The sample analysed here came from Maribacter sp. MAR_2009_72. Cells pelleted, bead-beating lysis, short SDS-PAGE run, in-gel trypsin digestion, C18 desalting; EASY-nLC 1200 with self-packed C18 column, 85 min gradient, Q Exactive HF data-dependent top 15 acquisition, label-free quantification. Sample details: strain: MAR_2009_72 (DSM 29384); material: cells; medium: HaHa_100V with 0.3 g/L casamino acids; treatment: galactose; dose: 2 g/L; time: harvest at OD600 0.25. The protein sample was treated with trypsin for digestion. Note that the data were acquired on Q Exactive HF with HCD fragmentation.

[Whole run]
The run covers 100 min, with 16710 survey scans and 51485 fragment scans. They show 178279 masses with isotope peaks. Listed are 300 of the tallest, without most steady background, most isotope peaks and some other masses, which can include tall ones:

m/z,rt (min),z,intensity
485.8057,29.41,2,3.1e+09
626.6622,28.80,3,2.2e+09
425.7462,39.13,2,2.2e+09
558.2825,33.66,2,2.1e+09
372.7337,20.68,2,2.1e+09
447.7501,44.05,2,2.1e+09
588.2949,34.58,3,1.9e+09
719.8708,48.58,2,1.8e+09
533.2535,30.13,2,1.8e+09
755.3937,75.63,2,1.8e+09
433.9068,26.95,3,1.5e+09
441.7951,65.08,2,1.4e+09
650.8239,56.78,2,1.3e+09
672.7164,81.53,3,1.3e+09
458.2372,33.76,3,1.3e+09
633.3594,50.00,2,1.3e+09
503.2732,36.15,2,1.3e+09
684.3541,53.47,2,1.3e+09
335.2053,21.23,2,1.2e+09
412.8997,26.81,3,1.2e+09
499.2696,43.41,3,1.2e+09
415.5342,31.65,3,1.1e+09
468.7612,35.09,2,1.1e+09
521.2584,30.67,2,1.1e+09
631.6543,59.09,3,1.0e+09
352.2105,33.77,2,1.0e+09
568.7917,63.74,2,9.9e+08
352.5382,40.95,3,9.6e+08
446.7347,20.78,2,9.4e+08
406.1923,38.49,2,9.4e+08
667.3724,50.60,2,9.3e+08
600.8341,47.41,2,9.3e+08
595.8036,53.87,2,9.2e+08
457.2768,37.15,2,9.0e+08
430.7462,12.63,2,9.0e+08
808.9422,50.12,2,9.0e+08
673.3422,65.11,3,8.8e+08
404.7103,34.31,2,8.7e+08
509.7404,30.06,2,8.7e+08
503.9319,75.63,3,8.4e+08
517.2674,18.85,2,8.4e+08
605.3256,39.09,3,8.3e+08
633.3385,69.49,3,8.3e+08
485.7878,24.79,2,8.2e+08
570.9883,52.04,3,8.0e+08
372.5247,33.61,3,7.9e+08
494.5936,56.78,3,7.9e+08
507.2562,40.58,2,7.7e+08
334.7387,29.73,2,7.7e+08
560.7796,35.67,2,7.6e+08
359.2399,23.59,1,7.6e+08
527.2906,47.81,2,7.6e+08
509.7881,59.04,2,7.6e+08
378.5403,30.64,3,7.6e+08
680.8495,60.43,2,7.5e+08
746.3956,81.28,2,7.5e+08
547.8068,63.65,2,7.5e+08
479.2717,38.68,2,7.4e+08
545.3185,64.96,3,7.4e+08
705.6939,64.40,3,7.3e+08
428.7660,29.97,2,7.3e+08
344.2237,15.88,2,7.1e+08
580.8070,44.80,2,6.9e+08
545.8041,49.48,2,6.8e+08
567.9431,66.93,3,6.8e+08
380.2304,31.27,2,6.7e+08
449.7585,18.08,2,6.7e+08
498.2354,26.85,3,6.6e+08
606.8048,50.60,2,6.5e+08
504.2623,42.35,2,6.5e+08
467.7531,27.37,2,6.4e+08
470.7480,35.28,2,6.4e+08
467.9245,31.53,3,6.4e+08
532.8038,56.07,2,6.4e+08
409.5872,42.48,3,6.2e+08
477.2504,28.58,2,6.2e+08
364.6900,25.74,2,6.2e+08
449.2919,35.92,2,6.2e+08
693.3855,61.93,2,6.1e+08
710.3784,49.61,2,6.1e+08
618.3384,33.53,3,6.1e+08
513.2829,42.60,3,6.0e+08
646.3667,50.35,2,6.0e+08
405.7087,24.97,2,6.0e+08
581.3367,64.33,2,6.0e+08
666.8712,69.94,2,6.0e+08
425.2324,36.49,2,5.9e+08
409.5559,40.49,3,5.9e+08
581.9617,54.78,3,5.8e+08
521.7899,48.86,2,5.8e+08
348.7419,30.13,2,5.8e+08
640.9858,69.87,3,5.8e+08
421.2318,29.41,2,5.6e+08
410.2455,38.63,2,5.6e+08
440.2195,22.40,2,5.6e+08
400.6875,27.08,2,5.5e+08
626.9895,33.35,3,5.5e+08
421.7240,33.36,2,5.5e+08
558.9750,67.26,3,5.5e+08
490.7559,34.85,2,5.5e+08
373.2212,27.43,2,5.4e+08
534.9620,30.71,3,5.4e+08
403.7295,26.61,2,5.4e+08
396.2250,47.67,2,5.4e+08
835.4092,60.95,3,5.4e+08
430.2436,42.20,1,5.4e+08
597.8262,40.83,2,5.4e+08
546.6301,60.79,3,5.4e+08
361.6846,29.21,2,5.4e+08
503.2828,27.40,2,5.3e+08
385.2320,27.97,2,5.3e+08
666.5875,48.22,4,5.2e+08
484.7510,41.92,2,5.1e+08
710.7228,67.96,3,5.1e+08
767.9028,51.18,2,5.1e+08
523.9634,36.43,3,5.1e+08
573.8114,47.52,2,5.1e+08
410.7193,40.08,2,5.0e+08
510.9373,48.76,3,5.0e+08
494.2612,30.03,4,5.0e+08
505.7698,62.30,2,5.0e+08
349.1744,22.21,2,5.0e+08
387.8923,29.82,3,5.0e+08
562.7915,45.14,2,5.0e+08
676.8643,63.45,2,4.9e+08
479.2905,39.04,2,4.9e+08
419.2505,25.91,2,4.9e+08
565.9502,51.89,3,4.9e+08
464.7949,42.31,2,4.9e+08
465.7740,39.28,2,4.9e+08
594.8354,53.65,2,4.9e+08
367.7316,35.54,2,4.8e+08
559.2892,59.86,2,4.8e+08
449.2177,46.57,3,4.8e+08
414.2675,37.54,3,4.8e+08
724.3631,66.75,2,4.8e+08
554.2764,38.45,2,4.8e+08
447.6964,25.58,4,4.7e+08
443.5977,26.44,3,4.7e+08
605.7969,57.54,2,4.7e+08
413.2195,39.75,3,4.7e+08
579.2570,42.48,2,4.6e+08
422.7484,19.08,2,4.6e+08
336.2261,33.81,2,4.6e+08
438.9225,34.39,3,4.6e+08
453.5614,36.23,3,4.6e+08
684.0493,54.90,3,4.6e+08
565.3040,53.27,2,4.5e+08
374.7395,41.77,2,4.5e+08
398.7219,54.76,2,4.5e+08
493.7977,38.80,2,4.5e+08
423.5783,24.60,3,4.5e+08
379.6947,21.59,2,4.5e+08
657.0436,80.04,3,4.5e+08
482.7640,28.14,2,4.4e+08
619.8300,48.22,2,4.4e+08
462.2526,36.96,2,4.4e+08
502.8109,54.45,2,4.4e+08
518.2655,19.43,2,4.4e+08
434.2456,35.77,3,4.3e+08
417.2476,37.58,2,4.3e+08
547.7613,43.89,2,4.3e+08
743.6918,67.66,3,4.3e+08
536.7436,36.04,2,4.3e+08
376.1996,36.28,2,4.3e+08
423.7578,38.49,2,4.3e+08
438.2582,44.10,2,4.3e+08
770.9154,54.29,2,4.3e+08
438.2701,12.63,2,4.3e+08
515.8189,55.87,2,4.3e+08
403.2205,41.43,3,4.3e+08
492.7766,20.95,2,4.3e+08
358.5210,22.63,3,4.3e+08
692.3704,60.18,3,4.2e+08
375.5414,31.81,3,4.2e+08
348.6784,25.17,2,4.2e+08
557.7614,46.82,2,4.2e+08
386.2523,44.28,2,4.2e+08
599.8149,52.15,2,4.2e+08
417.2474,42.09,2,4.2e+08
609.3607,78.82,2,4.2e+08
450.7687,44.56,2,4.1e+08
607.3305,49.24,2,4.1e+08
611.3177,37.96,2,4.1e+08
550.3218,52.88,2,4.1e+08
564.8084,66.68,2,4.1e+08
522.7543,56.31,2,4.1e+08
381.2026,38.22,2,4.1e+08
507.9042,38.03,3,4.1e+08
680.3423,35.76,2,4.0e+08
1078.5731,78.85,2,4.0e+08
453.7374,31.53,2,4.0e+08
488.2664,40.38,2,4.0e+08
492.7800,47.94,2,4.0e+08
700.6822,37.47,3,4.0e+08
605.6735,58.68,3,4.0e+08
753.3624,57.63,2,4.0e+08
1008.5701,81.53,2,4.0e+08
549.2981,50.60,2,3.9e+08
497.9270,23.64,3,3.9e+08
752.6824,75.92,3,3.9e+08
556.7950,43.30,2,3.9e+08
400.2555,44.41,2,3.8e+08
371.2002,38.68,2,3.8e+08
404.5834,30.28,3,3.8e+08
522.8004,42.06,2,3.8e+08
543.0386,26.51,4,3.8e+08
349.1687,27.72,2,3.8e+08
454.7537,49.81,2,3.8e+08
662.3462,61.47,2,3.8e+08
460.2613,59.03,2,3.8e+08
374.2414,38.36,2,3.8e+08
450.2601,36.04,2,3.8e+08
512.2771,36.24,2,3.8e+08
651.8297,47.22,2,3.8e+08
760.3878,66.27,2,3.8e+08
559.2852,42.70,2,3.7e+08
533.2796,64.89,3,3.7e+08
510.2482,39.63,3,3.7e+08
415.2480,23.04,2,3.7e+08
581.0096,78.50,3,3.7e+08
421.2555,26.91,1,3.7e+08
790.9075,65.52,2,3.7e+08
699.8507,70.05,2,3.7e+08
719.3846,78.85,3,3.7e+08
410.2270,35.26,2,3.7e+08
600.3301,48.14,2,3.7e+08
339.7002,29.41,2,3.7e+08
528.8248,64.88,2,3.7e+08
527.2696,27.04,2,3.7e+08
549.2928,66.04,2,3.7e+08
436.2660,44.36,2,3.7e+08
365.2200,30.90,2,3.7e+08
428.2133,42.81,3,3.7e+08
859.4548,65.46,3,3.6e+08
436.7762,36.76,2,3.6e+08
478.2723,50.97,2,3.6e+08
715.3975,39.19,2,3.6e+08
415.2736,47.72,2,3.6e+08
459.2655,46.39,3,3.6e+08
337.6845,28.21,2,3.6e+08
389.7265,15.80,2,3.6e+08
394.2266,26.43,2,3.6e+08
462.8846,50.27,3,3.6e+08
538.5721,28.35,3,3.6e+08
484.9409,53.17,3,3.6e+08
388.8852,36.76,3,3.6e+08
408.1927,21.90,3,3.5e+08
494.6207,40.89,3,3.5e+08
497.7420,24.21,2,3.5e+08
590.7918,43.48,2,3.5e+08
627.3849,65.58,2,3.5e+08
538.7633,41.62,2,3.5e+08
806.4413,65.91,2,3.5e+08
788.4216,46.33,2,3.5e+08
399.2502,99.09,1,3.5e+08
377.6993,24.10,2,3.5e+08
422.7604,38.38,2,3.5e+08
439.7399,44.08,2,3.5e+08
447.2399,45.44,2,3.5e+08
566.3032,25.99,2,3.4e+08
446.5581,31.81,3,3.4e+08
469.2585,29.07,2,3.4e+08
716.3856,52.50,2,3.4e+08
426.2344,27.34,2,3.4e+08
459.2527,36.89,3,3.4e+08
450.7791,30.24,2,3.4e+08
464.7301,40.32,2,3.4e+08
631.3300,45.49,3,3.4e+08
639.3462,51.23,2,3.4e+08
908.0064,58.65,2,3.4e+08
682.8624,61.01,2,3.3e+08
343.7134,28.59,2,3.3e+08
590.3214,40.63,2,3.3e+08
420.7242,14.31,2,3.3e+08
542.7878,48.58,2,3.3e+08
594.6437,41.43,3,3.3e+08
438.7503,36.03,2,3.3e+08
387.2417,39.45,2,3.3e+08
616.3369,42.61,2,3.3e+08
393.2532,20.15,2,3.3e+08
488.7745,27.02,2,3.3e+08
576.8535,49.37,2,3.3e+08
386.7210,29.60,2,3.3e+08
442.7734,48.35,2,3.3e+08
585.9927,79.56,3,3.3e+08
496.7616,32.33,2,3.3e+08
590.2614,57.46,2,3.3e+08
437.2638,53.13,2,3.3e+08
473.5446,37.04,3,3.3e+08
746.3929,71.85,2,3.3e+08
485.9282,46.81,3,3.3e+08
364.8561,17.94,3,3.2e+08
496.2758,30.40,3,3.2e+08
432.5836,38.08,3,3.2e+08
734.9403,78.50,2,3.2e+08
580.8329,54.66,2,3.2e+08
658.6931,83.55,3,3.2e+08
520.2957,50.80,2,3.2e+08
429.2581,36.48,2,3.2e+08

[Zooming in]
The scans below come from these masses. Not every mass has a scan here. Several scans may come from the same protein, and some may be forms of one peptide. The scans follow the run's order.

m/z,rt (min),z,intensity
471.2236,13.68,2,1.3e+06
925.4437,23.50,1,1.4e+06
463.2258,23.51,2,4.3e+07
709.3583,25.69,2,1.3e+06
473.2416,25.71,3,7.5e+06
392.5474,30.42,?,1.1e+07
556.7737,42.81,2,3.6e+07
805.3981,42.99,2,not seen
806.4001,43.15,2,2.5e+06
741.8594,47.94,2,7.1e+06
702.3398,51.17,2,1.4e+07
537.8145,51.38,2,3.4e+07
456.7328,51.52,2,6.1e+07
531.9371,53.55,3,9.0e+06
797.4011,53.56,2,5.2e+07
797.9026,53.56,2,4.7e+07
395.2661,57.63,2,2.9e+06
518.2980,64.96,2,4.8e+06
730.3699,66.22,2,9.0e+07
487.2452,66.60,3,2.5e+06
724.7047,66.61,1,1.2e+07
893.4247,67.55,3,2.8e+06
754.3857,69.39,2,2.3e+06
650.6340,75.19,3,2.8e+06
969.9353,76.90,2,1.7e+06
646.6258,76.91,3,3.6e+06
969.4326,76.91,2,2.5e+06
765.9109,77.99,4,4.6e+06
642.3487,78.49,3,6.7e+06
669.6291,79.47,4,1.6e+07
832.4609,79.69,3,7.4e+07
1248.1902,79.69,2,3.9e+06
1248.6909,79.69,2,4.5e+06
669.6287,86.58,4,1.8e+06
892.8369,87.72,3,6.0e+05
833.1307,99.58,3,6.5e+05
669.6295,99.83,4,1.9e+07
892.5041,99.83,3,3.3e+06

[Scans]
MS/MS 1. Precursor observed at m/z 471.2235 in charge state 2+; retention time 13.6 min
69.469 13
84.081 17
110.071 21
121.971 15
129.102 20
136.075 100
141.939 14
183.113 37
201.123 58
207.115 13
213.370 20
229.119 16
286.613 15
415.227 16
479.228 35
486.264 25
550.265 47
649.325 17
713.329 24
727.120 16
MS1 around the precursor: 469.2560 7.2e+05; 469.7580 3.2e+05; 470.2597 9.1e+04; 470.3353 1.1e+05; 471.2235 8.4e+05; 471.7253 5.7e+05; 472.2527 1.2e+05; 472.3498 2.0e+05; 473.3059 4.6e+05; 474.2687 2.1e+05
Identified fragments: 479.228: y4, 550.265: y5 +A, 713.329: y6 +Y, 229.119: b2 +EV, 129.102: y1-H2O, 415.227: y4-CH4SO, 486.264: y5-CH4SO, 201.123: a2, 84.081: immonium K-NH3, 136.075: immonium Y
Call: EVYANM[Oxidation]AK
Estimated confidence: good, 90%
Runners-up: nothing close

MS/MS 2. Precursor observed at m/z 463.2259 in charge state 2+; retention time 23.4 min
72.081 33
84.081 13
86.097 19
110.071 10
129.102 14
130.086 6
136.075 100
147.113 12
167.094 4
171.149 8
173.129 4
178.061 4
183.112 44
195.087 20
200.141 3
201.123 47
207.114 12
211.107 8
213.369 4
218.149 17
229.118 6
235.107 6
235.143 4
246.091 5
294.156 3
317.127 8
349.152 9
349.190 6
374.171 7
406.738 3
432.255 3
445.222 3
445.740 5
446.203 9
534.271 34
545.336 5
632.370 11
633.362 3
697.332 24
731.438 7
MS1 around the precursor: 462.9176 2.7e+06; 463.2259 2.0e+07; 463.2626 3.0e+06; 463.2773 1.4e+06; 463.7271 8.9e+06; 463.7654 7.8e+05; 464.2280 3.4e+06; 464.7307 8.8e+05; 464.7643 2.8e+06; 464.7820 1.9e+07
Relative to scan 1, the neutral mass is about 16.00 Da lighter. Shared peaks include scan 1's b2. Moved by the same mass: that scan's y5 to 534.271, y6 to 697.332.
Identified fragments: 147.113: y1 +K, 218.149: y2 +A, 349.190: y3 +M, 534.271: y5 +AN, 697.332: y6 +Y, 229.118: b2 +EV, 129.102: y1-H2O, 130.086: y1-NH3, 200.141: y2-H2O, 445.222: y4-H2O, 446.203: y4-NH3, 211.107: b2-H2O, 374.171: b3-H2O, 201.123: a2, 207.114: int. YA-CO, 235.107: int. YA, 246.091: int. NM, 317.127: int. ANM, 349.152: int. YAN, 72.081: immonium V, 84.081: immonium K-NH3, 136.075: immonium Y
Call: EVYANMAK
Estimated confidence: firm, 99%
Runners-up: nothing close

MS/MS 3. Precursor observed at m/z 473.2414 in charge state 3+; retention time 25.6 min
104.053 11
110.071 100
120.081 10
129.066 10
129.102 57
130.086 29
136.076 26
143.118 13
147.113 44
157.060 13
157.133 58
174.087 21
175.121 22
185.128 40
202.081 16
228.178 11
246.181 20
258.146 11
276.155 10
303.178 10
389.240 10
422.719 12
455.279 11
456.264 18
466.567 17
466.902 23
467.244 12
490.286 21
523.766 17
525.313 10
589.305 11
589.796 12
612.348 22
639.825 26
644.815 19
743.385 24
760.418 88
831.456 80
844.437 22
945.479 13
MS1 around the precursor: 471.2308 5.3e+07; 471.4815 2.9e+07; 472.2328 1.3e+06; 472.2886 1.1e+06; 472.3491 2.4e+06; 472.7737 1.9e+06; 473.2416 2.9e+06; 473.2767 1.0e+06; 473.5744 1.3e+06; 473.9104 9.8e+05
Identified fragments: 147.113: y1 +K, 525.313: y4 +HQL, 612.348: y5 +S, 743.385: y6 +M, 844.437: y7 +T, 422.719: y7 2+, 945.479: y8 +T, 523.766: y9 2+ +T, 202.081: b2 +NS, 129.102: y1-H2O, 130.086: y1-NH3, 174.087: a2, 258.146: int. SGL, 104.053: immonium M, 110.071: immonium H
Call: NSGLTTTMSHQLK
Estimated confidence: firm, 99%
Runners-up: nothing close
Probably co-isolated: IAGNVTLEK/2 at m/z 472.77, with 185.128: b2, 276.155: y2, 389.240: y3, 490.286: y4, 760.418: y7, 831.456: y8

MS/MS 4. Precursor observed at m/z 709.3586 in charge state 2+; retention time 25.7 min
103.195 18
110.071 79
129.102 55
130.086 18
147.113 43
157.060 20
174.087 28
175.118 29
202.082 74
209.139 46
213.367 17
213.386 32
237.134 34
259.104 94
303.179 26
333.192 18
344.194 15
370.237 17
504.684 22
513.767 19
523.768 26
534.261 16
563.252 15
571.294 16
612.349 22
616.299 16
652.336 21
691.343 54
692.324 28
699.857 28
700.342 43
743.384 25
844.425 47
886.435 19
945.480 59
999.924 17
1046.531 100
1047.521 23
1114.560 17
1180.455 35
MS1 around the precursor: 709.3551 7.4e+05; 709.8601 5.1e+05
Same neutral mass as scan 3, in a different charge state and at about the same time. Recurring here: scan 3's b2, y1, y5, y6, y7, y8 and y9 2+.
Identified fragments: 147.113: y1 +K, 612.349: y5, 743.384: y6 +M, 844.425: y7 +T, 945.480: y8 +T, 1046.531: y9 +T, 523.768: y9 2+, 652.336: y12 2+ +SGL, 202.082: b2 +NS, 259.104: b3 +G, 129.102: y1-H2O, 130.086: y1-NH3, 174.087: a2, 110.071: immonium H
Call: NSGLTTTMSHQLK
Estimated confidence: firm, 99%
Runners-up: nothing close

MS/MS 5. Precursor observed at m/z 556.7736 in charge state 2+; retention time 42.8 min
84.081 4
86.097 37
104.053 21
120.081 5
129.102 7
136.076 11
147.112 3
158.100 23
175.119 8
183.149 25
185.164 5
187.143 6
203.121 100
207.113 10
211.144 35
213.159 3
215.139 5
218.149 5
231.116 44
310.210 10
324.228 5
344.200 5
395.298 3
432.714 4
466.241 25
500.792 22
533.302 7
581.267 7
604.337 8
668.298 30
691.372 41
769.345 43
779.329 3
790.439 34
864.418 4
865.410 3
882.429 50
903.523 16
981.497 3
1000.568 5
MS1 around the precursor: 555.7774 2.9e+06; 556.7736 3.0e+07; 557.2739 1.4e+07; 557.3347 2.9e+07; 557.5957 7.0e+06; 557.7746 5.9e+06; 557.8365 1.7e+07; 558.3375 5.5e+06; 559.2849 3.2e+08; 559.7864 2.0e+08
Identified fragments: 175.119: y1 +R, 466.241: y4 +GSF, 581.267: y5 +D, 668.298: y6 +S, 769.345: y7 +T, 882.429: y8 +L, 981.497: y9 +V, 231.116: b2 +MV, 344.200: b3 +L, 864.418: y8-H2O, 865.410: y8-NH3, 432.714: y8-H2O 2+, 203.121: a2, 185.164: int. VL-CO, 187.143: int. LT-CO, 213.159: int. VL, 215.139: int. LT, 86.097: immonium L/I, 104.053: immonium M, 120.081: immonium F
Call: MVLTSDGSFR
Estimated confidence: firm, 99%
Runners-up: nothing close
Probably co-isolated: IPLVSATGSIR/2 at m/z 557.34, with 211.144: b2, 324.228: b3, 533.302: y5, 604.337: y6, 691.372: y7, 790.439: y8, 903.523: y9

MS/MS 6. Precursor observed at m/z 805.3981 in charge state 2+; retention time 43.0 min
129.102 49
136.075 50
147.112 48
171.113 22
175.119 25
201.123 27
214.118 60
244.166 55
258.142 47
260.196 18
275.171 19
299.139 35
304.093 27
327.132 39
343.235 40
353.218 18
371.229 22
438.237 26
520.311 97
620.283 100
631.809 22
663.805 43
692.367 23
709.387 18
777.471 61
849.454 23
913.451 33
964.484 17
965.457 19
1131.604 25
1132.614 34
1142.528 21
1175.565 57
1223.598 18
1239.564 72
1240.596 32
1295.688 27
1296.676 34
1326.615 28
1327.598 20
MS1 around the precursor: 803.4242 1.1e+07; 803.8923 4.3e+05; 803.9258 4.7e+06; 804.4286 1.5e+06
Identified fragments: 147.112: y1 +K, 275.171: y2 +Q, 438.237: y3 +Y, 709.387: y6 +ASL, 913.451: y8 +GM[Oxidation], 1142.528: y10 +ND, 1239.564: y11 +P, 620.283: y11 2+, 1326.615: y12 +S, 663.805: y12 2+, 171.113: b2 +LG, 371.229: b4 +IS, 129.102: y1-H2O, 258.142: y2-NH3, 692.367: y6-NH3, 1175.565: y11-CH4SO, 353.218: b4-H2O, 343.235: a4, 201.123: int. IS, 327.132: int. PND, 136.075: immonium Y
Call: LGISPNDGM[Oxidation]ASLYQK
Estimated confidence: firm, 99%
Runners-up: nothing close

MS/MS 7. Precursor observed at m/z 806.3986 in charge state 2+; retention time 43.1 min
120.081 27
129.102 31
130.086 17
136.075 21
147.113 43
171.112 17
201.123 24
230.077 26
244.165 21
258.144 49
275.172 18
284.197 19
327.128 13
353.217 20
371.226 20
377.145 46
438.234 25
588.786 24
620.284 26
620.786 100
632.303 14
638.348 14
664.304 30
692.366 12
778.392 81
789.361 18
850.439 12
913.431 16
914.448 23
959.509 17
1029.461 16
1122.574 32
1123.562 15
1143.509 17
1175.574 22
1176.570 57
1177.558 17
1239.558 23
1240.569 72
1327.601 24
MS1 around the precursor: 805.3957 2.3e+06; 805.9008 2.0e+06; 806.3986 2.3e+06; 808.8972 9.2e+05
Identified fragments: 147.113: y1 +K, 275.172: y2 +Q, 438.234: y3 +Y, 638.348: y5 +SL, 913.431: y8 +GM[Oxidation]A, 1239.558: y11 +PND, 620.284: y11 2+, 171.112: b2 +LG, 284.197: b3 +I, 371.226: b4 +S, 129.102: y1-H2O, 130.086: y1-NH3, 258.144: y2-NH3, 692.366: y6-NH3, 353.217: b4-H2O, 327.128: int. PND, 136.075: immonium Y, 620.786: y11 2+ iso1, 1240.569: y11 iso1
Call: LGISPNDGM[Oxidation]ASLYQK via the M+2 peak
Estimated confidence: firm, 99%
Runners-up: nothing close

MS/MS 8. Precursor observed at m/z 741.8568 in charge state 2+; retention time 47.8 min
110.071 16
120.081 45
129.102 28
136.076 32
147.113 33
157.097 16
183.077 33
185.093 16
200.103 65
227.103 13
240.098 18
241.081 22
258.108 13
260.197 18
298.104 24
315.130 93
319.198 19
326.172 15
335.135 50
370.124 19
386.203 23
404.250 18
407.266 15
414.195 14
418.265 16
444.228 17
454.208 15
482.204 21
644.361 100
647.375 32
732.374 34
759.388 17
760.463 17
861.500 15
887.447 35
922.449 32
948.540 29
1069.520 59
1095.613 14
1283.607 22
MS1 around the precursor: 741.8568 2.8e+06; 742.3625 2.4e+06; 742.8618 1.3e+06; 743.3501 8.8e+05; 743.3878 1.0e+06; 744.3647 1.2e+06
Identified fragments: 147.113: y1 +K, 319.198: y3 +AT, 418.265: y4 +V, 644.361: y6 +PE, 759.388: y7 +D, 922.449: y8 +Y, 1069.520: y9 +F, 1283.607: y11 +DV, 200.103: b2 +AQ, 315.130: b3 +D, 414.195: b4 +V, 129.102: y1-H2O, 183.077: b2-NH3, 298.104: b3-NH3, 386.203: a4, 227.103: int. PE, 326.172: int. PEV, 120.081: immonium F, 136.076: immonium Y
Call: AQDVFYDPEVATK
Estimated confidence: firm, 99%
Runners-up: nothing close
Probably co-isolated: QEEFSTISGVTGVK/2 at m/z 741.38, with 258.108: b2, 404.250: y4, 647.375: y7, 861.500: y9, 948.540: y10

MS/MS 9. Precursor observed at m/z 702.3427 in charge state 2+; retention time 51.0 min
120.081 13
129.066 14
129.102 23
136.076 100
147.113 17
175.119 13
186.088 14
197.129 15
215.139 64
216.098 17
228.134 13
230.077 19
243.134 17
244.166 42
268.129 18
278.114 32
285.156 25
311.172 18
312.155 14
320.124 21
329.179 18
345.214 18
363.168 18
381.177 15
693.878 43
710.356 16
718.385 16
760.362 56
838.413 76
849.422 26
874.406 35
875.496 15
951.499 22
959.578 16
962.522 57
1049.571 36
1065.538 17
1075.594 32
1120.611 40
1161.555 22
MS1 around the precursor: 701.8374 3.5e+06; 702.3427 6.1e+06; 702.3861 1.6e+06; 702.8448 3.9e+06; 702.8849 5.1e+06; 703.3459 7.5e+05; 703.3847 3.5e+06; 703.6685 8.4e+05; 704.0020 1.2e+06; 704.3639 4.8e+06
Identified fragments: 147.113: y1 +K, 244.166: y2 +P, 345.214: y3 +T, 710.356: y6 +MSF, 838.413: y8 +GA, 951.499: y9 +L, 1065.538: y10 +N, 129.102: y1-H2O, 320.124: b3-H2O, 285.156: int. NLG, 120.081: immonium F, 136.076: immonium Y
Call: SSYNLGAMSFTPK via the M+1 peak
Estimated confidence: firm, 99%
Runners-up: nothing close

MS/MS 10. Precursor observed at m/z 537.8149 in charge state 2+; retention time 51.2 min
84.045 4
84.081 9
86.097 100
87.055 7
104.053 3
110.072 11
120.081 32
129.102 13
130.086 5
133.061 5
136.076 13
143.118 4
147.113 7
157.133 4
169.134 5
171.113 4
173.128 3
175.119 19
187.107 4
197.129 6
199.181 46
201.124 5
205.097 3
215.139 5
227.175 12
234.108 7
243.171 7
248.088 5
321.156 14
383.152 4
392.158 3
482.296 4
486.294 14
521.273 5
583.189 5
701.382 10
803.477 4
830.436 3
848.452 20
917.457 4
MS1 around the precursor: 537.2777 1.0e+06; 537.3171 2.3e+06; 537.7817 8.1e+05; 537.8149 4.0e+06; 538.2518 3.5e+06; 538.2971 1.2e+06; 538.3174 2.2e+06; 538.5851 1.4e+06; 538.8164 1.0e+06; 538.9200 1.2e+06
Identified fragments: 147.113: y1 +K, 486.294: y4 +PLE, 701.382: y7 +GGT, 848.452: y8 +F, 227.175: b2 +LI, 129.102: y1-H2O, 130.086: y1-NH3, 830.436: y8-H2O, 199.181: a2, 205.097: int. FG, 84.045: immonium E-H2O, 84.081: immonium K-NH3, 86.097: immonium L/I, 120.081: immonium F
Call: LIFGGTPLEK
Estimated confidence: good, 90%
Runners-up: nothing close

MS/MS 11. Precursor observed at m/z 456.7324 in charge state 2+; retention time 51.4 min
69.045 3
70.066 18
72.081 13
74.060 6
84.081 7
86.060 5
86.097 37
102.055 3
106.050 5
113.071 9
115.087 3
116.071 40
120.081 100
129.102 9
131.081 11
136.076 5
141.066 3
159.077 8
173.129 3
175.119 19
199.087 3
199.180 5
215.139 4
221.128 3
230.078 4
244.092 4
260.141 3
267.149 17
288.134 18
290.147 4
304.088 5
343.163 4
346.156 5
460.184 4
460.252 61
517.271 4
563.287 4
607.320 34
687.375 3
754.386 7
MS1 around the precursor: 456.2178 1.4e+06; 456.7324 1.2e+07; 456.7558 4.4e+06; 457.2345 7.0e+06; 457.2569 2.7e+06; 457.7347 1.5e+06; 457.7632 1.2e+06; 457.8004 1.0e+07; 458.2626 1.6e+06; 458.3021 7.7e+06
Identified fragments: 175.119: y1 +R, 290.147: y2 +D, 460.252: y4 +GI, 607.320: y5 +F, 754.386: y6 +F, 159.077: b2 +GT, 141.066: b2-H2O, 288.134: b3-H2O, 131.081: a2, 74.060: immonium T, 86.097: immonium L/I, 120.081: immonium F
Call: GTFFGIDR
Estimated confidence: firm, 99%
Runners-up: nothing close

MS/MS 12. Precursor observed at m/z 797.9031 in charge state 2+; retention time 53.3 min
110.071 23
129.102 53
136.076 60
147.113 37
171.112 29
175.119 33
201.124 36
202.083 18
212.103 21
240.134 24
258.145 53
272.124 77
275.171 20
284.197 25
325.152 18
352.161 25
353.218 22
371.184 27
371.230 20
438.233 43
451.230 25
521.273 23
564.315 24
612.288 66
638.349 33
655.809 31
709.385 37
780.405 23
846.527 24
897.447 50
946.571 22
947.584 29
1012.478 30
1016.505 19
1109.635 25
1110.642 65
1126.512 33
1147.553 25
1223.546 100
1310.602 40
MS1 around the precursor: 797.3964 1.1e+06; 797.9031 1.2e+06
Identified fragments: 147.113: y1 +K, 275.171: y2 +Q, 438.233: y3 +Y, 638.349: y5 +SL, 709.385: y6 +A, 897.447: y8 +GM, 1012.478: y9 +D, 1126.512: y10 +N, 612.288: y11 2+ +P, 1310.602: y12 +S, 655.809: y12 2+, 171.112: b2 +LG, 284.197: b3 +I, 371.230: b4 +S, 129.102: y1-H2O, 258.145: y2-NH3, 353.218: b4-H2O, 564.315: b6-H2O, 201.124: int. IS, 212.103: int. PN, 136.076: immonium Y
Call: LGISPNDGMASLYQK via the M+1 peak
Estimated confidence: firm, 99%
Runners-up: nothing close

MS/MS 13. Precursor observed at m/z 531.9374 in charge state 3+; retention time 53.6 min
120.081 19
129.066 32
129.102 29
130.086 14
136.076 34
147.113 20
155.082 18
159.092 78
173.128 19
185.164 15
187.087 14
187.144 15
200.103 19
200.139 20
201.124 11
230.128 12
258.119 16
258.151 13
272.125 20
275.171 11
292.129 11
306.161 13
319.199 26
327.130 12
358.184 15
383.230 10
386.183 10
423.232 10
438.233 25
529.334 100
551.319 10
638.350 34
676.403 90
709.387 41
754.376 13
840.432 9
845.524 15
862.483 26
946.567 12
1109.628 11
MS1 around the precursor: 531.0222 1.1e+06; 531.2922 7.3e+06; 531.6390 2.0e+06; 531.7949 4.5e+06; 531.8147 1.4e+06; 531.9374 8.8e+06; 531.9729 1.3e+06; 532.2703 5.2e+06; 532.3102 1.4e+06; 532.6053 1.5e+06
Relative to scan 6, the neutral mass is about 15.99 Da lighter. Recurring here: scan 6's y1, y2, y3 and y6.
Identified fragments: 147.113: y1 +K, 275.171: y2 +Q, 438.233: y3 +Y, 551.319: y4 +L, 638.350: y5 +S, 709.387: y6 +A, 840.432: y7 +M, 754.376: b8, 129.102: y1-H2O, 130.086: y1-NH3, 327.130: int. PND, 136.076: immonium Y
Call: LGISPNDGMASLYQK
Estimated confidence: firm, 99%
Runners-up: nothing close

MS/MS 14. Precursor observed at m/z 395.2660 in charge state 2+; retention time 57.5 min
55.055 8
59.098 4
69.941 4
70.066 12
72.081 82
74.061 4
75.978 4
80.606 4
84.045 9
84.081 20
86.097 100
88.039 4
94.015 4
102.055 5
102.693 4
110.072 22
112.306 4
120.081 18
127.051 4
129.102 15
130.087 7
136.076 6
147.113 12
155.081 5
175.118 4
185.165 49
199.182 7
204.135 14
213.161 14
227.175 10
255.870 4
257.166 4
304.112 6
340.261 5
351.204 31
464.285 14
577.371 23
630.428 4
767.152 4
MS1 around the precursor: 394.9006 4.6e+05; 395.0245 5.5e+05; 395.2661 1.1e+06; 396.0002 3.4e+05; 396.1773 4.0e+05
Identified fragments: 147.113: y1 +K, 204.135: y2 +G, 351.204: y3 +F, 464.285: y4 +L, 577.371: y5 +L, 213.161: b2 +VL, 129.102: y1-H2O, 130.087: y1-NH3, 185.165: a2, 199.182: int. LL-CO, 227.175: int. LL, 340.261: int. LLL, 72.081: immonium V, 84.081: immonium K-NH3, 86.097: immonium L/I, 120.081: immonium F
Call: VLLLFGK
Estimated confidence: good, 95%
Runners-up: VLLIFGK (speculative, 5%)
Leucine and isoleucine cannot be told apart here.

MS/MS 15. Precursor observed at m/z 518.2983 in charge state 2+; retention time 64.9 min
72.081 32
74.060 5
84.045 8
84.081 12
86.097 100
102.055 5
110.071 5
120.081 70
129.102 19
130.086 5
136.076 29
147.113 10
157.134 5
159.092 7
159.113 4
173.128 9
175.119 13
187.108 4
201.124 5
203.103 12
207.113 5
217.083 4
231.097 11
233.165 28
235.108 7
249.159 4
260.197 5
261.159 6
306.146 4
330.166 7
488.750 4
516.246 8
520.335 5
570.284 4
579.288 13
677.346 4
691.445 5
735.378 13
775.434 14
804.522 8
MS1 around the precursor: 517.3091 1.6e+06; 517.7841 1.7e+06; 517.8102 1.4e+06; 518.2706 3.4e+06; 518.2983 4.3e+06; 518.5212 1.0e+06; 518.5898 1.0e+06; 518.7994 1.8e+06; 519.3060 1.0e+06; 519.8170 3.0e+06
Identified fragments: 147.113: y1 +K, 260.197: y2 +I, 775.434: y6, 261.159: b2 +FL, 129.102: y1-H2O, 130.086: y1-NH3, 233.165: a2, 173.128: int. LS-CO, 201.124: int. LS, 217.083: int. SE, 330.166: int. LSE, 516.246: int. SELW, 84.045: immonium E-H2O, 84.081: immonium K-NH3, 86.097: immonium L/I, 102.055: immonium E, 120.081: immonium F, 159.092: immonium W
Call: FLSELWIK
Estimated confidence: good, 90%
Runners-up: nothing close

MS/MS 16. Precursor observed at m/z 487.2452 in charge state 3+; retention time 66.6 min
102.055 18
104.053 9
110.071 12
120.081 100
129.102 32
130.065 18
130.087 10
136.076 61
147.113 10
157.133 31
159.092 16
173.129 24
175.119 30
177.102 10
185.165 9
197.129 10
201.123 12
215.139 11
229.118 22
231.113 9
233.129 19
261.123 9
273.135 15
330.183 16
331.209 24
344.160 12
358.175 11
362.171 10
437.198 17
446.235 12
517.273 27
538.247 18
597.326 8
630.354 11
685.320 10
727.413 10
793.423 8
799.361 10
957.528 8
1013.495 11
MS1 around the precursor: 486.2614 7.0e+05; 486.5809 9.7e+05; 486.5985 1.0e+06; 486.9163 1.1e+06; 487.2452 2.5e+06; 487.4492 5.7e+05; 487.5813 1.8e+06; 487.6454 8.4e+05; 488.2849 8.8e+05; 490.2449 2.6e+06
Identified fragments: 175.119: y1 +R, 331.209: y3 +GV, 446.235: y4 +D, 517.273: y5 +A, 630.354: y6 +L, 793.423: y7 +Y, 102.055: a1, 215.139: a2, 120.081: immonium F, 136.076: immonium Y
Call: EINYFYLADGVR
Estimated confidence: firm, 99%
Runners-up: nothing close
Probably co-isolated: ALPYTINFTMMR/3 at m/z 486.58, with 437.198: y3, 538.247: y4, 685.320: y5, 799.361: y6, 1013.495: y8

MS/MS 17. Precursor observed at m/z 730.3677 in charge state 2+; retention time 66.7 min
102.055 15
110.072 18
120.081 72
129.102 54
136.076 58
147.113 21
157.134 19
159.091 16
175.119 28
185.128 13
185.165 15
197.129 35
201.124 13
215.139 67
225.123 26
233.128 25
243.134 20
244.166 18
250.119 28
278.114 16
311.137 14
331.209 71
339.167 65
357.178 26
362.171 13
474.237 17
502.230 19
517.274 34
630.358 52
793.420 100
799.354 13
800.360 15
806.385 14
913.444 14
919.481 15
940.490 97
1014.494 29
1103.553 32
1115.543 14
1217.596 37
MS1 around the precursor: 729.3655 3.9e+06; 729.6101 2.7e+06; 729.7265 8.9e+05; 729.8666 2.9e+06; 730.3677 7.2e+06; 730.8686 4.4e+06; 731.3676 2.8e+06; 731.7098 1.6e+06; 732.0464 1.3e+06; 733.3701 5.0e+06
Same neutral mass as scan 16, at another charge and at about the same time. Recurring here: scan 16's y1, y3, y5, y6 and y7.
Identified fragments: 175.119: y1 +R, 331.209: y3 +GV, 517.274: y5 +AD, 630.358: y6 +L, 793.420: y7 +Y, 940.490: y8 +F, 1103.553: y9 +Y, 1217.596: y10 +N, 243.134: b2 +EI, 357.178: b3 +N, 1014.494: b8, 225.123: b2-H2O, 339.167: b3-H2O, 502.230: b4-H2O, 102.055: a1, 215.139: a2, 157.134: int. LA-CO, 185.128: int. LA, 250.119: int. NY-CO, 278.114: int. NY, 311.137: int. YF, 120.081: immonium F, 136.076: immonium Y
Call: EINYFYLADGVR
Estimated confidence: firm, 99%
Runners-up: nothing close

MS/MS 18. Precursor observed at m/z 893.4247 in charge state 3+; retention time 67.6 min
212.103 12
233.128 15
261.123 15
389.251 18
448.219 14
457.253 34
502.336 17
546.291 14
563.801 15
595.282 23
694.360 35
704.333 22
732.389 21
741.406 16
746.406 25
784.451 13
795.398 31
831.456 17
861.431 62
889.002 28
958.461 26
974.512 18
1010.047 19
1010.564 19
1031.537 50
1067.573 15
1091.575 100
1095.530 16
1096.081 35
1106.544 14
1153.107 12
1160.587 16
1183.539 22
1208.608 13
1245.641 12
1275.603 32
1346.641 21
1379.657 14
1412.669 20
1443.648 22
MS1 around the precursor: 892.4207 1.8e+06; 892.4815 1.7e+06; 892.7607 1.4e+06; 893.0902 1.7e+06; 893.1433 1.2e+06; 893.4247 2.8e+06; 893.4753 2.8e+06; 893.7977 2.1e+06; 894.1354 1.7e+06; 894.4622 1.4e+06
Identified fragments: 389.251: y3 +TLR, 502.336: y4 +I, 746.406: y6 +ED, 861.431: y7 +D, 974.512: y8 +L, 1031.537: y9 +G, 1160.587: y10 +E, 1275.603: y11 +D, 1346.641: y12 +A, 694.360: b6, 1183.539: b10
Call: KLASMYPYDNFADEGLDEDITLR via the M+2 peak
Estimated confidence: firm, 99%
Runners-up: nothing close

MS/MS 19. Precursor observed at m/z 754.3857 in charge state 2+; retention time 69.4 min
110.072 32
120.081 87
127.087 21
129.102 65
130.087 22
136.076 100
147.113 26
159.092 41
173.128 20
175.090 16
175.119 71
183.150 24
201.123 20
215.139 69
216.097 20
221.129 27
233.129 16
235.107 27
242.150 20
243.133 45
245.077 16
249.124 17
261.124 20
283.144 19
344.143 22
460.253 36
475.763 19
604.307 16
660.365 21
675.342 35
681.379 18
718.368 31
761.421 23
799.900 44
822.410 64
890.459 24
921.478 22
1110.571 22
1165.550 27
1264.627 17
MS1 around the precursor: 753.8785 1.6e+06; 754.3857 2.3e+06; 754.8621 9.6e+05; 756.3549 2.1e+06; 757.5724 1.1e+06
Identified fragments: 175.119: y1 +R, 604.307: y5, 675.342: y6 +A, 822.410: y7 +F, 921.478: y8 +V, 1165.550: y10 +DE, 1264.627: y11 +V, 243.133: b2 +EI, 215.139: a2, 344.143: int. VDE, 120.081: immonium F
Call: EIVDEVFATVNDR via the M+1 peak
Estimated confidence: good, 90%
Runners-up: nothing close

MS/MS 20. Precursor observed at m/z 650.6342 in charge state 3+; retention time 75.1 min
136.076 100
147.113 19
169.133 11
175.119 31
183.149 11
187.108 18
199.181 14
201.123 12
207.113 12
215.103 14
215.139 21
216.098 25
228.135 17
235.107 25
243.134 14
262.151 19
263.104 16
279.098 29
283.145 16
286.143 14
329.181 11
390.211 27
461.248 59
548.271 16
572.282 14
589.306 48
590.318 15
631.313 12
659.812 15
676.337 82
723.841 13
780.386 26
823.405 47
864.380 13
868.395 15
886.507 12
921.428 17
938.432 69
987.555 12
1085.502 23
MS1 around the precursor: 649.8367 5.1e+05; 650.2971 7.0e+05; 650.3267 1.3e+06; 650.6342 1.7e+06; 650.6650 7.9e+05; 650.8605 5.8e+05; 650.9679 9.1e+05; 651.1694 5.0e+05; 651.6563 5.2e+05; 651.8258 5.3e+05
Identified fragments: 175.119: y1 +R, 262.151: y2 +S, 390.211: y3 +Q, 461.248: y4 +A, 589.306: y5 +Q, 676.337: y6 +S, 823.405: y7 +F, 938.432: y8 +D, 1085.502: y9 +F, 279.098: b2 +YD, 548.271: b5 +VGL, 572.282: y5-NH3, 187.108: int. DV-CO, 207.113: int. FS-CO, 215.103: int. DV, 216.098: int. SQ, 235.107: int. FS, 263.104: int. FD, 136.076: immonium Y
Call: YDVGLMNAFDFSQAQSR via the M+1 peak
Estimated confidence: firm, 98%
Runners-up: nothing close

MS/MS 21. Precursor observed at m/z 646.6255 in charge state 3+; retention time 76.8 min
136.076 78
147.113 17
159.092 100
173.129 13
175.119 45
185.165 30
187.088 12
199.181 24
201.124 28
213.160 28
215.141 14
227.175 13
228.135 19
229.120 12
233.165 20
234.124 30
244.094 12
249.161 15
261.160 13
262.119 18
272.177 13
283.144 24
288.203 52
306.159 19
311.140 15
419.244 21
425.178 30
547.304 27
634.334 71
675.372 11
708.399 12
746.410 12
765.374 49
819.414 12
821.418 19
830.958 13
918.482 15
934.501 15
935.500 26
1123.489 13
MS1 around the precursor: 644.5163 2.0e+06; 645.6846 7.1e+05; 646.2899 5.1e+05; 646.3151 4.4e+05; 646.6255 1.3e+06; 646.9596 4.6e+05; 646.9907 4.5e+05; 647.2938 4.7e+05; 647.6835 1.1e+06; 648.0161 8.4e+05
Identified fragments: 175.119: y1 +R, 306.159: y2 +M, 419.244: y3 +L, 547.304: y4 +Q, 634.334: y5 +S, 765.374: y6 +M, 1123.489: y10, 244.094: int. GGE, 136.076: immonium Y
Call: DFYFLEDGGEMSQLMR
Estimated confidence: good, 90%
Runners-up: nothing close

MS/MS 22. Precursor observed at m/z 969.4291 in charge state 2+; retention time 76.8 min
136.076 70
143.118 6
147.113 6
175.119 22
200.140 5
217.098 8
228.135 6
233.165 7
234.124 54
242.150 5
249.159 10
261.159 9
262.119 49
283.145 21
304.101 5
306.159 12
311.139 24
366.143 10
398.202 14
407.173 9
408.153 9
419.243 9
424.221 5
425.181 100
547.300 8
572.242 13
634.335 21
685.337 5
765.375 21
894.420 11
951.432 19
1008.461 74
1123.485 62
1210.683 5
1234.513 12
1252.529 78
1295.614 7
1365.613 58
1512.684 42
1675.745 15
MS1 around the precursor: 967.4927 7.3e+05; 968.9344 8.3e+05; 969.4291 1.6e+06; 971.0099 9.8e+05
Same neutral mass as scan 21, in a different charge state and at about the same time. Shared peaks include scan 21's y1, y2, y3, y4, y5, y6 and y10.
Identified fragments: 175.119: y1 +R, 306.159: y2 +M, 419.243: y3 +L, 547.300: y4 +Q, 634.335: y5 +S, 765.375: y6 +M, 894.420: y7 +E, 951.432: y8 +G, 1008.461: y9 +G, 1123.485: y10 +D, 1252.529: y11 +E, 1365.613: y12 +L, 1512.684: y13 +F, 1675.745: y14 +Y, 1234.513: y11-H2O, 408.153: b3-H2O, 233.165: int. FL-CO, 242.150: int. QL, 261.159: int. FL, 283.145: int. FY-CO, 311.139: int. FY, 424.221: int. YFL, 136.076: immonium Y
Call: DFYFLEDGGEMSQLMR
Estimated confidence: firm, 99%
Runners-up: nothing close

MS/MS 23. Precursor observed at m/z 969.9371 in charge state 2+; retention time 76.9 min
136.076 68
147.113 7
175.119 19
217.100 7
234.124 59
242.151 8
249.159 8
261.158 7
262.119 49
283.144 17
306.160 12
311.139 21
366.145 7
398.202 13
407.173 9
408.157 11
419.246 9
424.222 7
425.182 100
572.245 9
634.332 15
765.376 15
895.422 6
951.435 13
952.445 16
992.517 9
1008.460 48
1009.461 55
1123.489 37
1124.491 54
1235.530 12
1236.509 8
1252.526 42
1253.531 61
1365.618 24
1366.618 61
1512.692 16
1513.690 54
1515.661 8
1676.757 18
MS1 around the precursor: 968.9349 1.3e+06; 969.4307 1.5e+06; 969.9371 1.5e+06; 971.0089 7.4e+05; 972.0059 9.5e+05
Identified fragments: 175.119: y1 +R, 306.160: y2 +M, 419.246: y3 +L, 634.332: y5 +SQ, 765.376: y6 +M, 951.435: y8 +GE, 1008.460: y9 +G, 1123.489: y10 +D, 1252.526: y11 +E, 1365.618: y12 +L, 1512.692: y13 +F, 408.157: b3-H2O, 424.222: int. YFL, 136.076: immonium Y, 952.445: y8 iso1, 1009.461: y9 iso1, 1124.491: y10 iso1, 1253.531: y11 iso1, 1366.618: y12 iso1, 1513.690: y13 iso1
Call: DFYFLEDGGEMSQLMR via the M+1 peak
Estimated confidence: good, 90%
Runners-up: nothing close

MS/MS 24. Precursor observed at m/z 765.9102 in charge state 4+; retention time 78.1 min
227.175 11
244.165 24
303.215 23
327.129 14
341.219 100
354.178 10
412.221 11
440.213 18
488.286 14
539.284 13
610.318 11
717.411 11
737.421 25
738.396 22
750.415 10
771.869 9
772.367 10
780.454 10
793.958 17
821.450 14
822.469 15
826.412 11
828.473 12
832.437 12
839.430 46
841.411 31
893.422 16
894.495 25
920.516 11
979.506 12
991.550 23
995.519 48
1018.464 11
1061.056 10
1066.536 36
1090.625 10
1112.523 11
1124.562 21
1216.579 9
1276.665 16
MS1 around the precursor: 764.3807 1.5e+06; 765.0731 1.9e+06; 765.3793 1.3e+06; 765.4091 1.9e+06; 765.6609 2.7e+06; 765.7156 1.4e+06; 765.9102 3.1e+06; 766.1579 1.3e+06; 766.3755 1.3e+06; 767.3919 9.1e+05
Identified fragments: 244.165: y2 +PK, 341.219: y3 +P, 488.286: y4 +F, 839.430: y7 +TSY, 995.519: y9 +GV, 1124.562: y10 +E, 737.421: b15 2+, 793.958: b16 2+ +L, 894.495: b18 2+ +SN, 1061.056: b21 2+ +FEG, 841.411: y16-H2O 2+, 354.178: b4-H2O, 828.473: b17-H2O 2+, 227.175: int. II, 412.221: int. EGKP
Call: GEGKPIIILHGLMGGLSNFEGVTSYFPPK via the M+2 peak
Estimated confidence: good, 90%
Runners-up: nothing close

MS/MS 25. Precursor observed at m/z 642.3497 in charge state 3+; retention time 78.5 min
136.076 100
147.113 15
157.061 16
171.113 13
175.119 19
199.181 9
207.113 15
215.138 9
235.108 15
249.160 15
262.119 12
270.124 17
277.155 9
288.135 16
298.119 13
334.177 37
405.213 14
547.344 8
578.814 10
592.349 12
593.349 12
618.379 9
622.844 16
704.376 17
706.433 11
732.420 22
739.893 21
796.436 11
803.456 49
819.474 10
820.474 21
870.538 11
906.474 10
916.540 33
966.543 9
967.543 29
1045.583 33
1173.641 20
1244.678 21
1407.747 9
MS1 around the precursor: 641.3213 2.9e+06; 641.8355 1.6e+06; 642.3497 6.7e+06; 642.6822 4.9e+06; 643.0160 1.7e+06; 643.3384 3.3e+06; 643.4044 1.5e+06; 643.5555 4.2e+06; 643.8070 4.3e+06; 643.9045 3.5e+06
Identified fragments: 175.119: y1 +R, 547.344: y4 +MLK, 618.379: y5 +A, 732.420: y6 +N, 803.456: y7 +A, 916.540: y8 +I, 1045.583: y9 +E, 1173.641: y10 +Q, 1244.678: y11 +A, 622.844: y11 2+, 1407.747: y12 +Y, 704.376: y12 2+, 739.893: y13 2+ +A, 796.436: y14 2+ +L, 906.474: y16 2+ +GY, 171.113: b2 +IG, 334.177: b3 +Y, 578.814: y10-NH3 2+, 207.113: int. AY-CO, 235.108: int. AY, 249.160: int. YL-CO, 277.155: int. YL, 405.213: int. GYLA, 136.076: immonium Y
Call: IGYLAYAQEIANAMLKR
Estimated confidence: firm, 99%
Runners-up: nothing close

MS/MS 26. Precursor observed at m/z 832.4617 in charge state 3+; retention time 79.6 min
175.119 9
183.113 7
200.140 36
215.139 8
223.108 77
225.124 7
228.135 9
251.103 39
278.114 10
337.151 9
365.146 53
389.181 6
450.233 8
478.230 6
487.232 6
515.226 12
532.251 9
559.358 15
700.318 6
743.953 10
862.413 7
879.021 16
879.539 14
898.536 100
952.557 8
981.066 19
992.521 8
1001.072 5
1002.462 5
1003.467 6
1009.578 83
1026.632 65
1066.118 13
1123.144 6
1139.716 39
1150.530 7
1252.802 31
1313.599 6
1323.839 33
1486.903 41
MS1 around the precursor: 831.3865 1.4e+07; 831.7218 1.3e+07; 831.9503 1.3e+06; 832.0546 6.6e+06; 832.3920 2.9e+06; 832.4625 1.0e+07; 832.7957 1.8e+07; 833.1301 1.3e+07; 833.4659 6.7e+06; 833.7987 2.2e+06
Identified fragments: 175.119: y1 +R, 559.358: y5, 898.536: y8 +PLE, 1026.632: y9 +K, 1139.716: y10 +I, 1252.802: y11 +L, 1323.839: y12 +A, 1486.903: y13 +Y, 743.953: y13 2+, 879.021: y16 2+ +GNV, 952.557: y17 2+ +F, 981.066: y18 2+ +G, 1009.578: y19 2+ +G, 1066.118: y20 2+ +I, 1123.144: y21 2+ +N, 251.103: b2 +SY, 365.146: b3 +N, 478.230: b4 +I, 1001.072: y19-NH3 2+, 223.108: a2, 337.151: a3, 450.233: a4, 200.140: int. NI-CO, 215.139: int. LT, 228.135: int. NI, 278.114: int. YN
Call: SYNIGGFGNVYALIKPLEGLTLR
Estimated confidence: firm, 99%
Runners-up: nothing close

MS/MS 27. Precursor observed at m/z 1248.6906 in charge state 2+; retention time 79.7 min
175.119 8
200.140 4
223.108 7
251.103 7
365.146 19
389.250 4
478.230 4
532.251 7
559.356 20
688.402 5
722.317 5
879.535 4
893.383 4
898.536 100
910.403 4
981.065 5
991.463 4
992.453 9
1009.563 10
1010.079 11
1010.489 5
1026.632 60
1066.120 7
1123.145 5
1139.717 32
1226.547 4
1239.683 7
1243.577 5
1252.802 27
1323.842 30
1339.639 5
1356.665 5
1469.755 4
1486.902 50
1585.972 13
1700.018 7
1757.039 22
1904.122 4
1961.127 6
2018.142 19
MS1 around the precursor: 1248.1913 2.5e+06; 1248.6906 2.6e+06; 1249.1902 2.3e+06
Identified fragments: 175.119: y1 +R, 389.250: y3 +TL, 559.356: y5 +GL, 688.402: y6 +E, 898.536: y8 +PL, 1026.632: y9 +K, 1139.717: y10 +I, 1252.802: y11 +L, 1323.842: y12 +A, 1486.902: y13 +Y, 1585.972: y14 +V, 1700.018: y15 +N, 1757.039: y16 +G, 1904.122: y17 +F, 1961.127: y18 +G, 981.065: y18 2+, 2018.142: y19 +G, 1066.120: y20 2+ +I, 1123.145: y21 2+ +N, 251.103: b2 +SY, 365.146: b3 +N, 478.230: b4 +I, 910.403: b9, 1243.577: b12 +VYA, 1356.665: b13 +L, 1469.755: b14 +I, 722.317: b7-NH3, 893.383: b9-NH3, 991.463: b10-H2O, 992.453: b10-NH3, 1226.547: b12-NH3, 1339.639: b13-NH3, 223.108: a2, 1239.683: parent-NH3 2+
Call: SYNIGGFGNVYALIKPLEGLTLR via the M+1 peak
Estimated confidence: firm, 99%
Runners-up: nothing close

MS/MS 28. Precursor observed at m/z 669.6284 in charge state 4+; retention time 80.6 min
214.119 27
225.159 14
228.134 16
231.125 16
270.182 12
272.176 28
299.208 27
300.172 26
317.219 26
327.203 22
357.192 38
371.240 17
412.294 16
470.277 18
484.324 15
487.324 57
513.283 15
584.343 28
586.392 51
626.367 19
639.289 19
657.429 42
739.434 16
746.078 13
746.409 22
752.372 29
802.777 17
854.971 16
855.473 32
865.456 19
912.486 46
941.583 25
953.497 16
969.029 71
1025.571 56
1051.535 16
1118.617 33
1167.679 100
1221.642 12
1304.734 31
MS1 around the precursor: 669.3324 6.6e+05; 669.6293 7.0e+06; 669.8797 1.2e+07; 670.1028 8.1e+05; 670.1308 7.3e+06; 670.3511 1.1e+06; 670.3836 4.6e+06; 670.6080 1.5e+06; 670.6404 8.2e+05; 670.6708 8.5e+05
Identified fragments: 317.219: y3 +GLK, 487.324: y5 +GL, 586.392: y6 +V, 657.429: y7 +A, 941.583: y10 +GNI, 1167.679: y12 +PE, 584.343: y12 2+, 1304.734: y13 +H, 854.971: y16 2+ +FEK, 912.486: y17 2+ +D, 969.029: y18 2+ +L, 1025.571: y19 2+ +L, 1118.617: y20 2+ +W, 746.078: y20 3+, 802.777: y22 3+ +GL, 270.182: b3 +LGV, 327.203: b4 +G, 626.367: b6 +LW, 953.497: b17 2+, 299.208: y3-H2O, 412.294: y4-H2O, 746.409: b13-NH3 2+, 214.119: int. GVG, 228.134: int. NI, 272.176: int. LW-CO, 300.172: int. LW, 357.192: int. GLW, 470.277: int. GLWL
Call: LGVGLWLLDFEKHPEGNIAVGLGLK
Estimated confidence: firm, 99%
Runners-up: nothing close

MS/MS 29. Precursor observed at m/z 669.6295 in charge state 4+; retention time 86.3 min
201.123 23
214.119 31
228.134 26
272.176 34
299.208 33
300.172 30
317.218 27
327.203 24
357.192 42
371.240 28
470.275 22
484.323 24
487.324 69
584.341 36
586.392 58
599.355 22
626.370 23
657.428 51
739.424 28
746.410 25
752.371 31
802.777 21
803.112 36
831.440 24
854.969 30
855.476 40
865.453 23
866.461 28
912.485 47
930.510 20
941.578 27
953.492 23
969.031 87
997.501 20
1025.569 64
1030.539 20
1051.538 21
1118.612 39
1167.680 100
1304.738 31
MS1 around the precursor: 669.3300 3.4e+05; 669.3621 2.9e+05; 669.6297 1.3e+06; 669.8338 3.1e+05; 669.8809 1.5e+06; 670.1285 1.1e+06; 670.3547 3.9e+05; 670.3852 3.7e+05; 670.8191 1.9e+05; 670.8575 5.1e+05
The same precursor as scan 28, but 6 min later. Recurring here: scan 28's y12 2+, y13, y16 2+, y17 2+, y18 2+, y19 2+, y20 2+ and y22 3+.
Identified fragments: 317.218: y3 +GLK, 487.324: y5 +GL, 586.392: y6 +V, 657.428: y7 +A, 941.578: y10 +GNI, 1167.680: y12 +PE, 584.341: y12 2+, 1304.738: y13 +H, 854.969: y16 2+ +FEK, 912.485: y17 2+ +D, 969.031: y18 2+ +L, 1025.569: y19 2+ +L, 1118.612: y20 2+ +W, 802.777: y22 3+ +GL, 327.203: b4, 626.370: b6 +LW, 953.492: b17 2+, 299.208: y3-H2O, 746.410: b13-NH3 2+, 214.119: int. GVG, 228.134: int. NI, 272.176: int. LW-CO, 300.172: int. LW, 357.192: int. GLW, 470.275: int. GLWL, 803.112: y22 3+ iso1, 855.476: y16 2+ iso1
Call: LGVGLWLLDFEKHPEGNIAVGLGLK
Estimated confidence: firm, 99%
Runners-up: nothing close

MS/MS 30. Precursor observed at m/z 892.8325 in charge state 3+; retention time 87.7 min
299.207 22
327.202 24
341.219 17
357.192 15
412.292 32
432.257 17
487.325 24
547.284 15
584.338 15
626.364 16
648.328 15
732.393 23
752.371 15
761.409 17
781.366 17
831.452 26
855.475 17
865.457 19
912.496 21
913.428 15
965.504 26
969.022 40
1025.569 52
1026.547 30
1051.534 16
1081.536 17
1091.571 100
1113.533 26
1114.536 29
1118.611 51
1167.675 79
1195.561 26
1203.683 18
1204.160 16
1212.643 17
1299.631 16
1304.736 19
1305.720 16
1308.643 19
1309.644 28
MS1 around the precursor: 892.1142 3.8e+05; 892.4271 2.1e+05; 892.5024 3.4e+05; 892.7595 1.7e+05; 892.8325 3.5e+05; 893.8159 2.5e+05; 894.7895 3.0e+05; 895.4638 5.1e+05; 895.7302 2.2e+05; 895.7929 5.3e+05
Identified fragments: 487.325: y5, 1167.675: y12, 584.338: y12 2+, 1304.736: y13 +H, 912.496: y17 2+, 969.022: y18 2+ +L, 1025.569: y19 2+ +L, 1118.611: y20 2+ +W, 1203.683: y22 2+ +GL, 327.202: b4, 626.364: b6 +LW, 299.207: y3-H2O, 412.292: y4-H2O, 341.219: int. IAVG, 357.192: int. GLW
Call: LGVGLWLLDFEKHPEGNIAVGLGLK via the M+1 peak
Estimated confidence: good, 90%
Runners-up: nothing close

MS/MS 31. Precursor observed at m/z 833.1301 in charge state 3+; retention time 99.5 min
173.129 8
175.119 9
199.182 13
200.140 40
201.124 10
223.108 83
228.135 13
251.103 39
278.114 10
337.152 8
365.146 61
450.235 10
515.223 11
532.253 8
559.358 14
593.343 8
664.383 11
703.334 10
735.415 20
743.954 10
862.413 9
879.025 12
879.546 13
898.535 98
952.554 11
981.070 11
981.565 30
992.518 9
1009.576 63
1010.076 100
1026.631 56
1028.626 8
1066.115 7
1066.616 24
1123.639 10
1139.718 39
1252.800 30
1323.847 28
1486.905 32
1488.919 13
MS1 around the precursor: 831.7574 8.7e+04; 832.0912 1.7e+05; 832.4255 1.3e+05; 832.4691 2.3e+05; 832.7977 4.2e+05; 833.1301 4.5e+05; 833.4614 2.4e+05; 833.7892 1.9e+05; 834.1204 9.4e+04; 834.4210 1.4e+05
Identified fragments: 175.119: y1 +R, 559.358: y5, 898.535: y8 +PLE, 1026.631: y9 +K, 1139.718: y10 +I, 1252.800: y11 +L, 1323.847: y12 +A, 1486.905: y13 +Y, 743.954: y13 2+, 879.025: y16 2+ +GNV, 952.554: y17 2+ +F, 981.070: y18 2+ +G, 1009.576: y19 2+ +G, 1066.115: y20 2+ +I, 251.103: b2 +SY, 365.146: b3 +N, 223.108: a2, 337.152: a3, 200.140: int. NI-CO, 228.135: int. NI, 278.114: int. YN, 981.565: y18 2+ iso1, 1010.076: y19 2+ iso1, 1066.616: y20 2+ iso1
Call: SYNIGGFGNVYALIKPLEGLTLR via the M+2 peak
Estimated confidence: firm, 99%
Runners-up: nothing close

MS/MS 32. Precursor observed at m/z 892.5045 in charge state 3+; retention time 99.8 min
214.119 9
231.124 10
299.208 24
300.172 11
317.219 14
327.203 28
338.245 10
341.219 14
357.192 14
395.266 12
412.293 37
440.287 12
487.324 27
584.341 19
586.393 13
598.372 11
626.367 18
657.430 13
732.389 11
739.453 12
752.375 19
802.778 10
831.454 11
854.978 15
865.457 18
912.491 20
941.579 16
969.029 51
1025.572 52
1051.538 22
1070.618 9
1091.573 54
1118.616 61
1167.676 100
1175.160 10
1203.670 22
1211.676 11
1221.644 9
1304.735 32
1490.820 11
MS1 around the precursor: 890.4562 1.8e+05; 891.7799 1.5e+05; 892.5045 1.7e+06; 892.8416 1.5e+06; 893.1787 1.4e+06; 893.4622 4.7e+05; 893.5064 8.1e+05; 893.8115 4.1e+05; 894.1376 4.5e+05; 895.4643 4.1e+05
The same neutral mass as scan 29, at another charge, but 13 min later. The peaks in common include scan 29's y12 2+, y13, y16 2+, y17 2+, y18 2+, y19 2+, y20 2+ and y22 3+.
Identified fragments: 317.219: y3 +GLK, 487.324: y5 +GL, 586.393: y6 +V, 657.430: y7 +A, 941.579: y10 +GNI, 1070.618: y11 +E, 1167.676: y12 +P, 584.341: y12 2+, 1304.735: y13 +H, 854.978: y16 2+ +FEK, 912.491: y17 2+ +D, 969.029: y18 2+ +L, 1025.572: y19 2+ +L, 1118.616: y20 2+ +W, 1175.160: y21 2+ +L, 1203.670: y22 2+ +G, 802.778: y22 3+, 327.203: b4, 440.287: b5 +L, 626.367: b6 +W, 739.453: b7 +L, 299.208: y3-H2O, 412.293: y4-H2O, 1490.820: b13-H2O, 598.372: a6, 214.119: int. GVG, 300.172: int. LW, 341.219: int. IAVG, 357.192: int. GLW
Call: LGVGLWLLDFEKHPEGNIAVGLGLK
Estimated confidence: firm, 99%
Runners-up: nothing close

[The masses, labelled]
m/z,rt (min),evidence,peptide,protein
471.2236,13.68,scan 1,EVYANM[Oxidation]AK,-
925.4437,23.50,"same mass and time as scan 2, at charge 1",EVYANMAK,-
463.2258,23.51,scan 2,EVYANMAK,-
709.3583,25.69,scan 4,NSGLTTTMSHQLK,-
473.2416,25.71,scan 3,NSGLTTTMSHQLK,-
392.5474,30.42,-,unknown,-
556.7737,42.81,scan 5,MVLTSDGSFR,-
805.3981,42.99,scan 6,LGISPNDGM[Oxidation]ASLYQK,-
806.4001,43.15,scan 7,LGISPNDGM[Oxidation]ASLYQK via the M+2 peak,-
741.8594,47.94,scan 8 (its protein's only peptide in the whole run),AQDVFYDPEVATK,Pimeloyl-ACP methyl ester carboxylesterase (A0A1H4JHN6) (rests on one peptide)
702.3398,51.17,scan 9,SSYNLGAMSFTPK via the M+1 peak,-
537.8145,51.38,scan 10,LIFGGTPLEK,-
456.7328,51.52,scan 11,GTFFGIDR,-
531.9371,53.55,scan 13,LGISPNDGMASLYQK,-
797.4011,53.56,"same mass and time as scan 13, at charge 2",LGISPNDGMASLYQK,-
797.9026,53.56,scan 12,LGISPNDGMASLYQK via the M+1 peak,-
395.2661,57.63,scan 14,VLLLFGK,Uncharacterized protein (A0A223V7C2)
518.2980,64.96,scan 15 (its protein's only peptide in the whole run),FLSELWIK,Tetratricopeptide repeat-containing protein (A0ABY0UW48) (rests on one peptide)
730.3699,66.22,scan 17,EINYFYLADGVR,-
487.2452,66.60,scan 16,EINYFYLADGVR,-
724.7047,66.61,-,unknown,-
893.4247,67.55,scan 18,KLASMYPYDNFADEGLDEDITLR via the M+2 peak,Uncharacterized protein (A0A223V7C2)
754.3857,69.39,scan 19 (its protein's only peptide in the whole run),EIVDEVFATVNDR via the M+1 peak,Pimeloyl-ACP methyl ester carboxylesterase (A0A1H4JHN6) (rests on one peptide)
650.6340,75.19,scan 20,YDVGLMNAFDFSQAQSR via the M+1 peak,-
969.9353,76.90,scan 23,DFYFLEDGGEMSQLMR via the M+1 peak,-
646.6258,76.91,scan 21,DFYFLEDGGEMSQLMR,-
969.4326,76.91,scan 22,DFYFLEDGGEMSQLMR,-
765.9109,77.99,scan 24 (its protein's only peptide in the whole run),GEGKPIIILHGLMGGLSNFEGVTSYFPPK via the M+2 peak,Pimeloyl-ACP methyl ester carboxylesterase (A0A1H4JHN6) (rests on one peptide)
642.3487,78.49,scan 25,IGYLAYAQEIANAMLKR,Uncharacterized protein (A0A223V7C2)
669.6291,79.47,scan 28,LGVGLWLLDFEKHPEGNIAVGLGLK,-
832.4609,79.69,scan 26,SYNIGGFGNVYALIKPLEGLTLR,-
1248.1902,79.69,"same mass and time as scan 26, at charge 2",SYNIGGFGNVYALIKPLEGLTLR,-
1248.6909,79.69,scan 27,SYNIGGFGNVYALIKPLEGLTLR via the M+1 peak,-
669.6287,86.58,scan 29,LGVGLWLLDFEKHPEGNIAVGLGLK,-
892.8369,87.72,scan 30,LGVGLWLLDFEKHPEGNIAVGLGLK via the M+1 peak,-
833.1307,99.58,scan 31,SYNIGGFGNVYALIKPLEGLTLR via the M+2 peak,-
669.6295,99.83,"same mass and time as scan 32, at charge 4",LGVGLWLLDFEKHPEGNIAVGLGLK,-
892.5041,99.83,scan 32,LGVGLWLLDFEKHPEGNIAVGLGLK,-

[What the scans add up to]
- Scans 8, 19 and 24: 3 peptides of Pimeloyl-ACP methyl ester carboxylesterase (SAMN05192540_0349, A0A1H4JHN6, Maribacter dokdonensis). These scans cover residues 17-45 and 141-166 of its 254 residues.
- Scans 14, 18 and 25: 3 peptides of Uncharacterized protein (CJ263_14490, A0A223V7C2, Maribacter cobaltidurans). These scans cover residues 59-65, 146-168 and 198-214 of its 283 residues.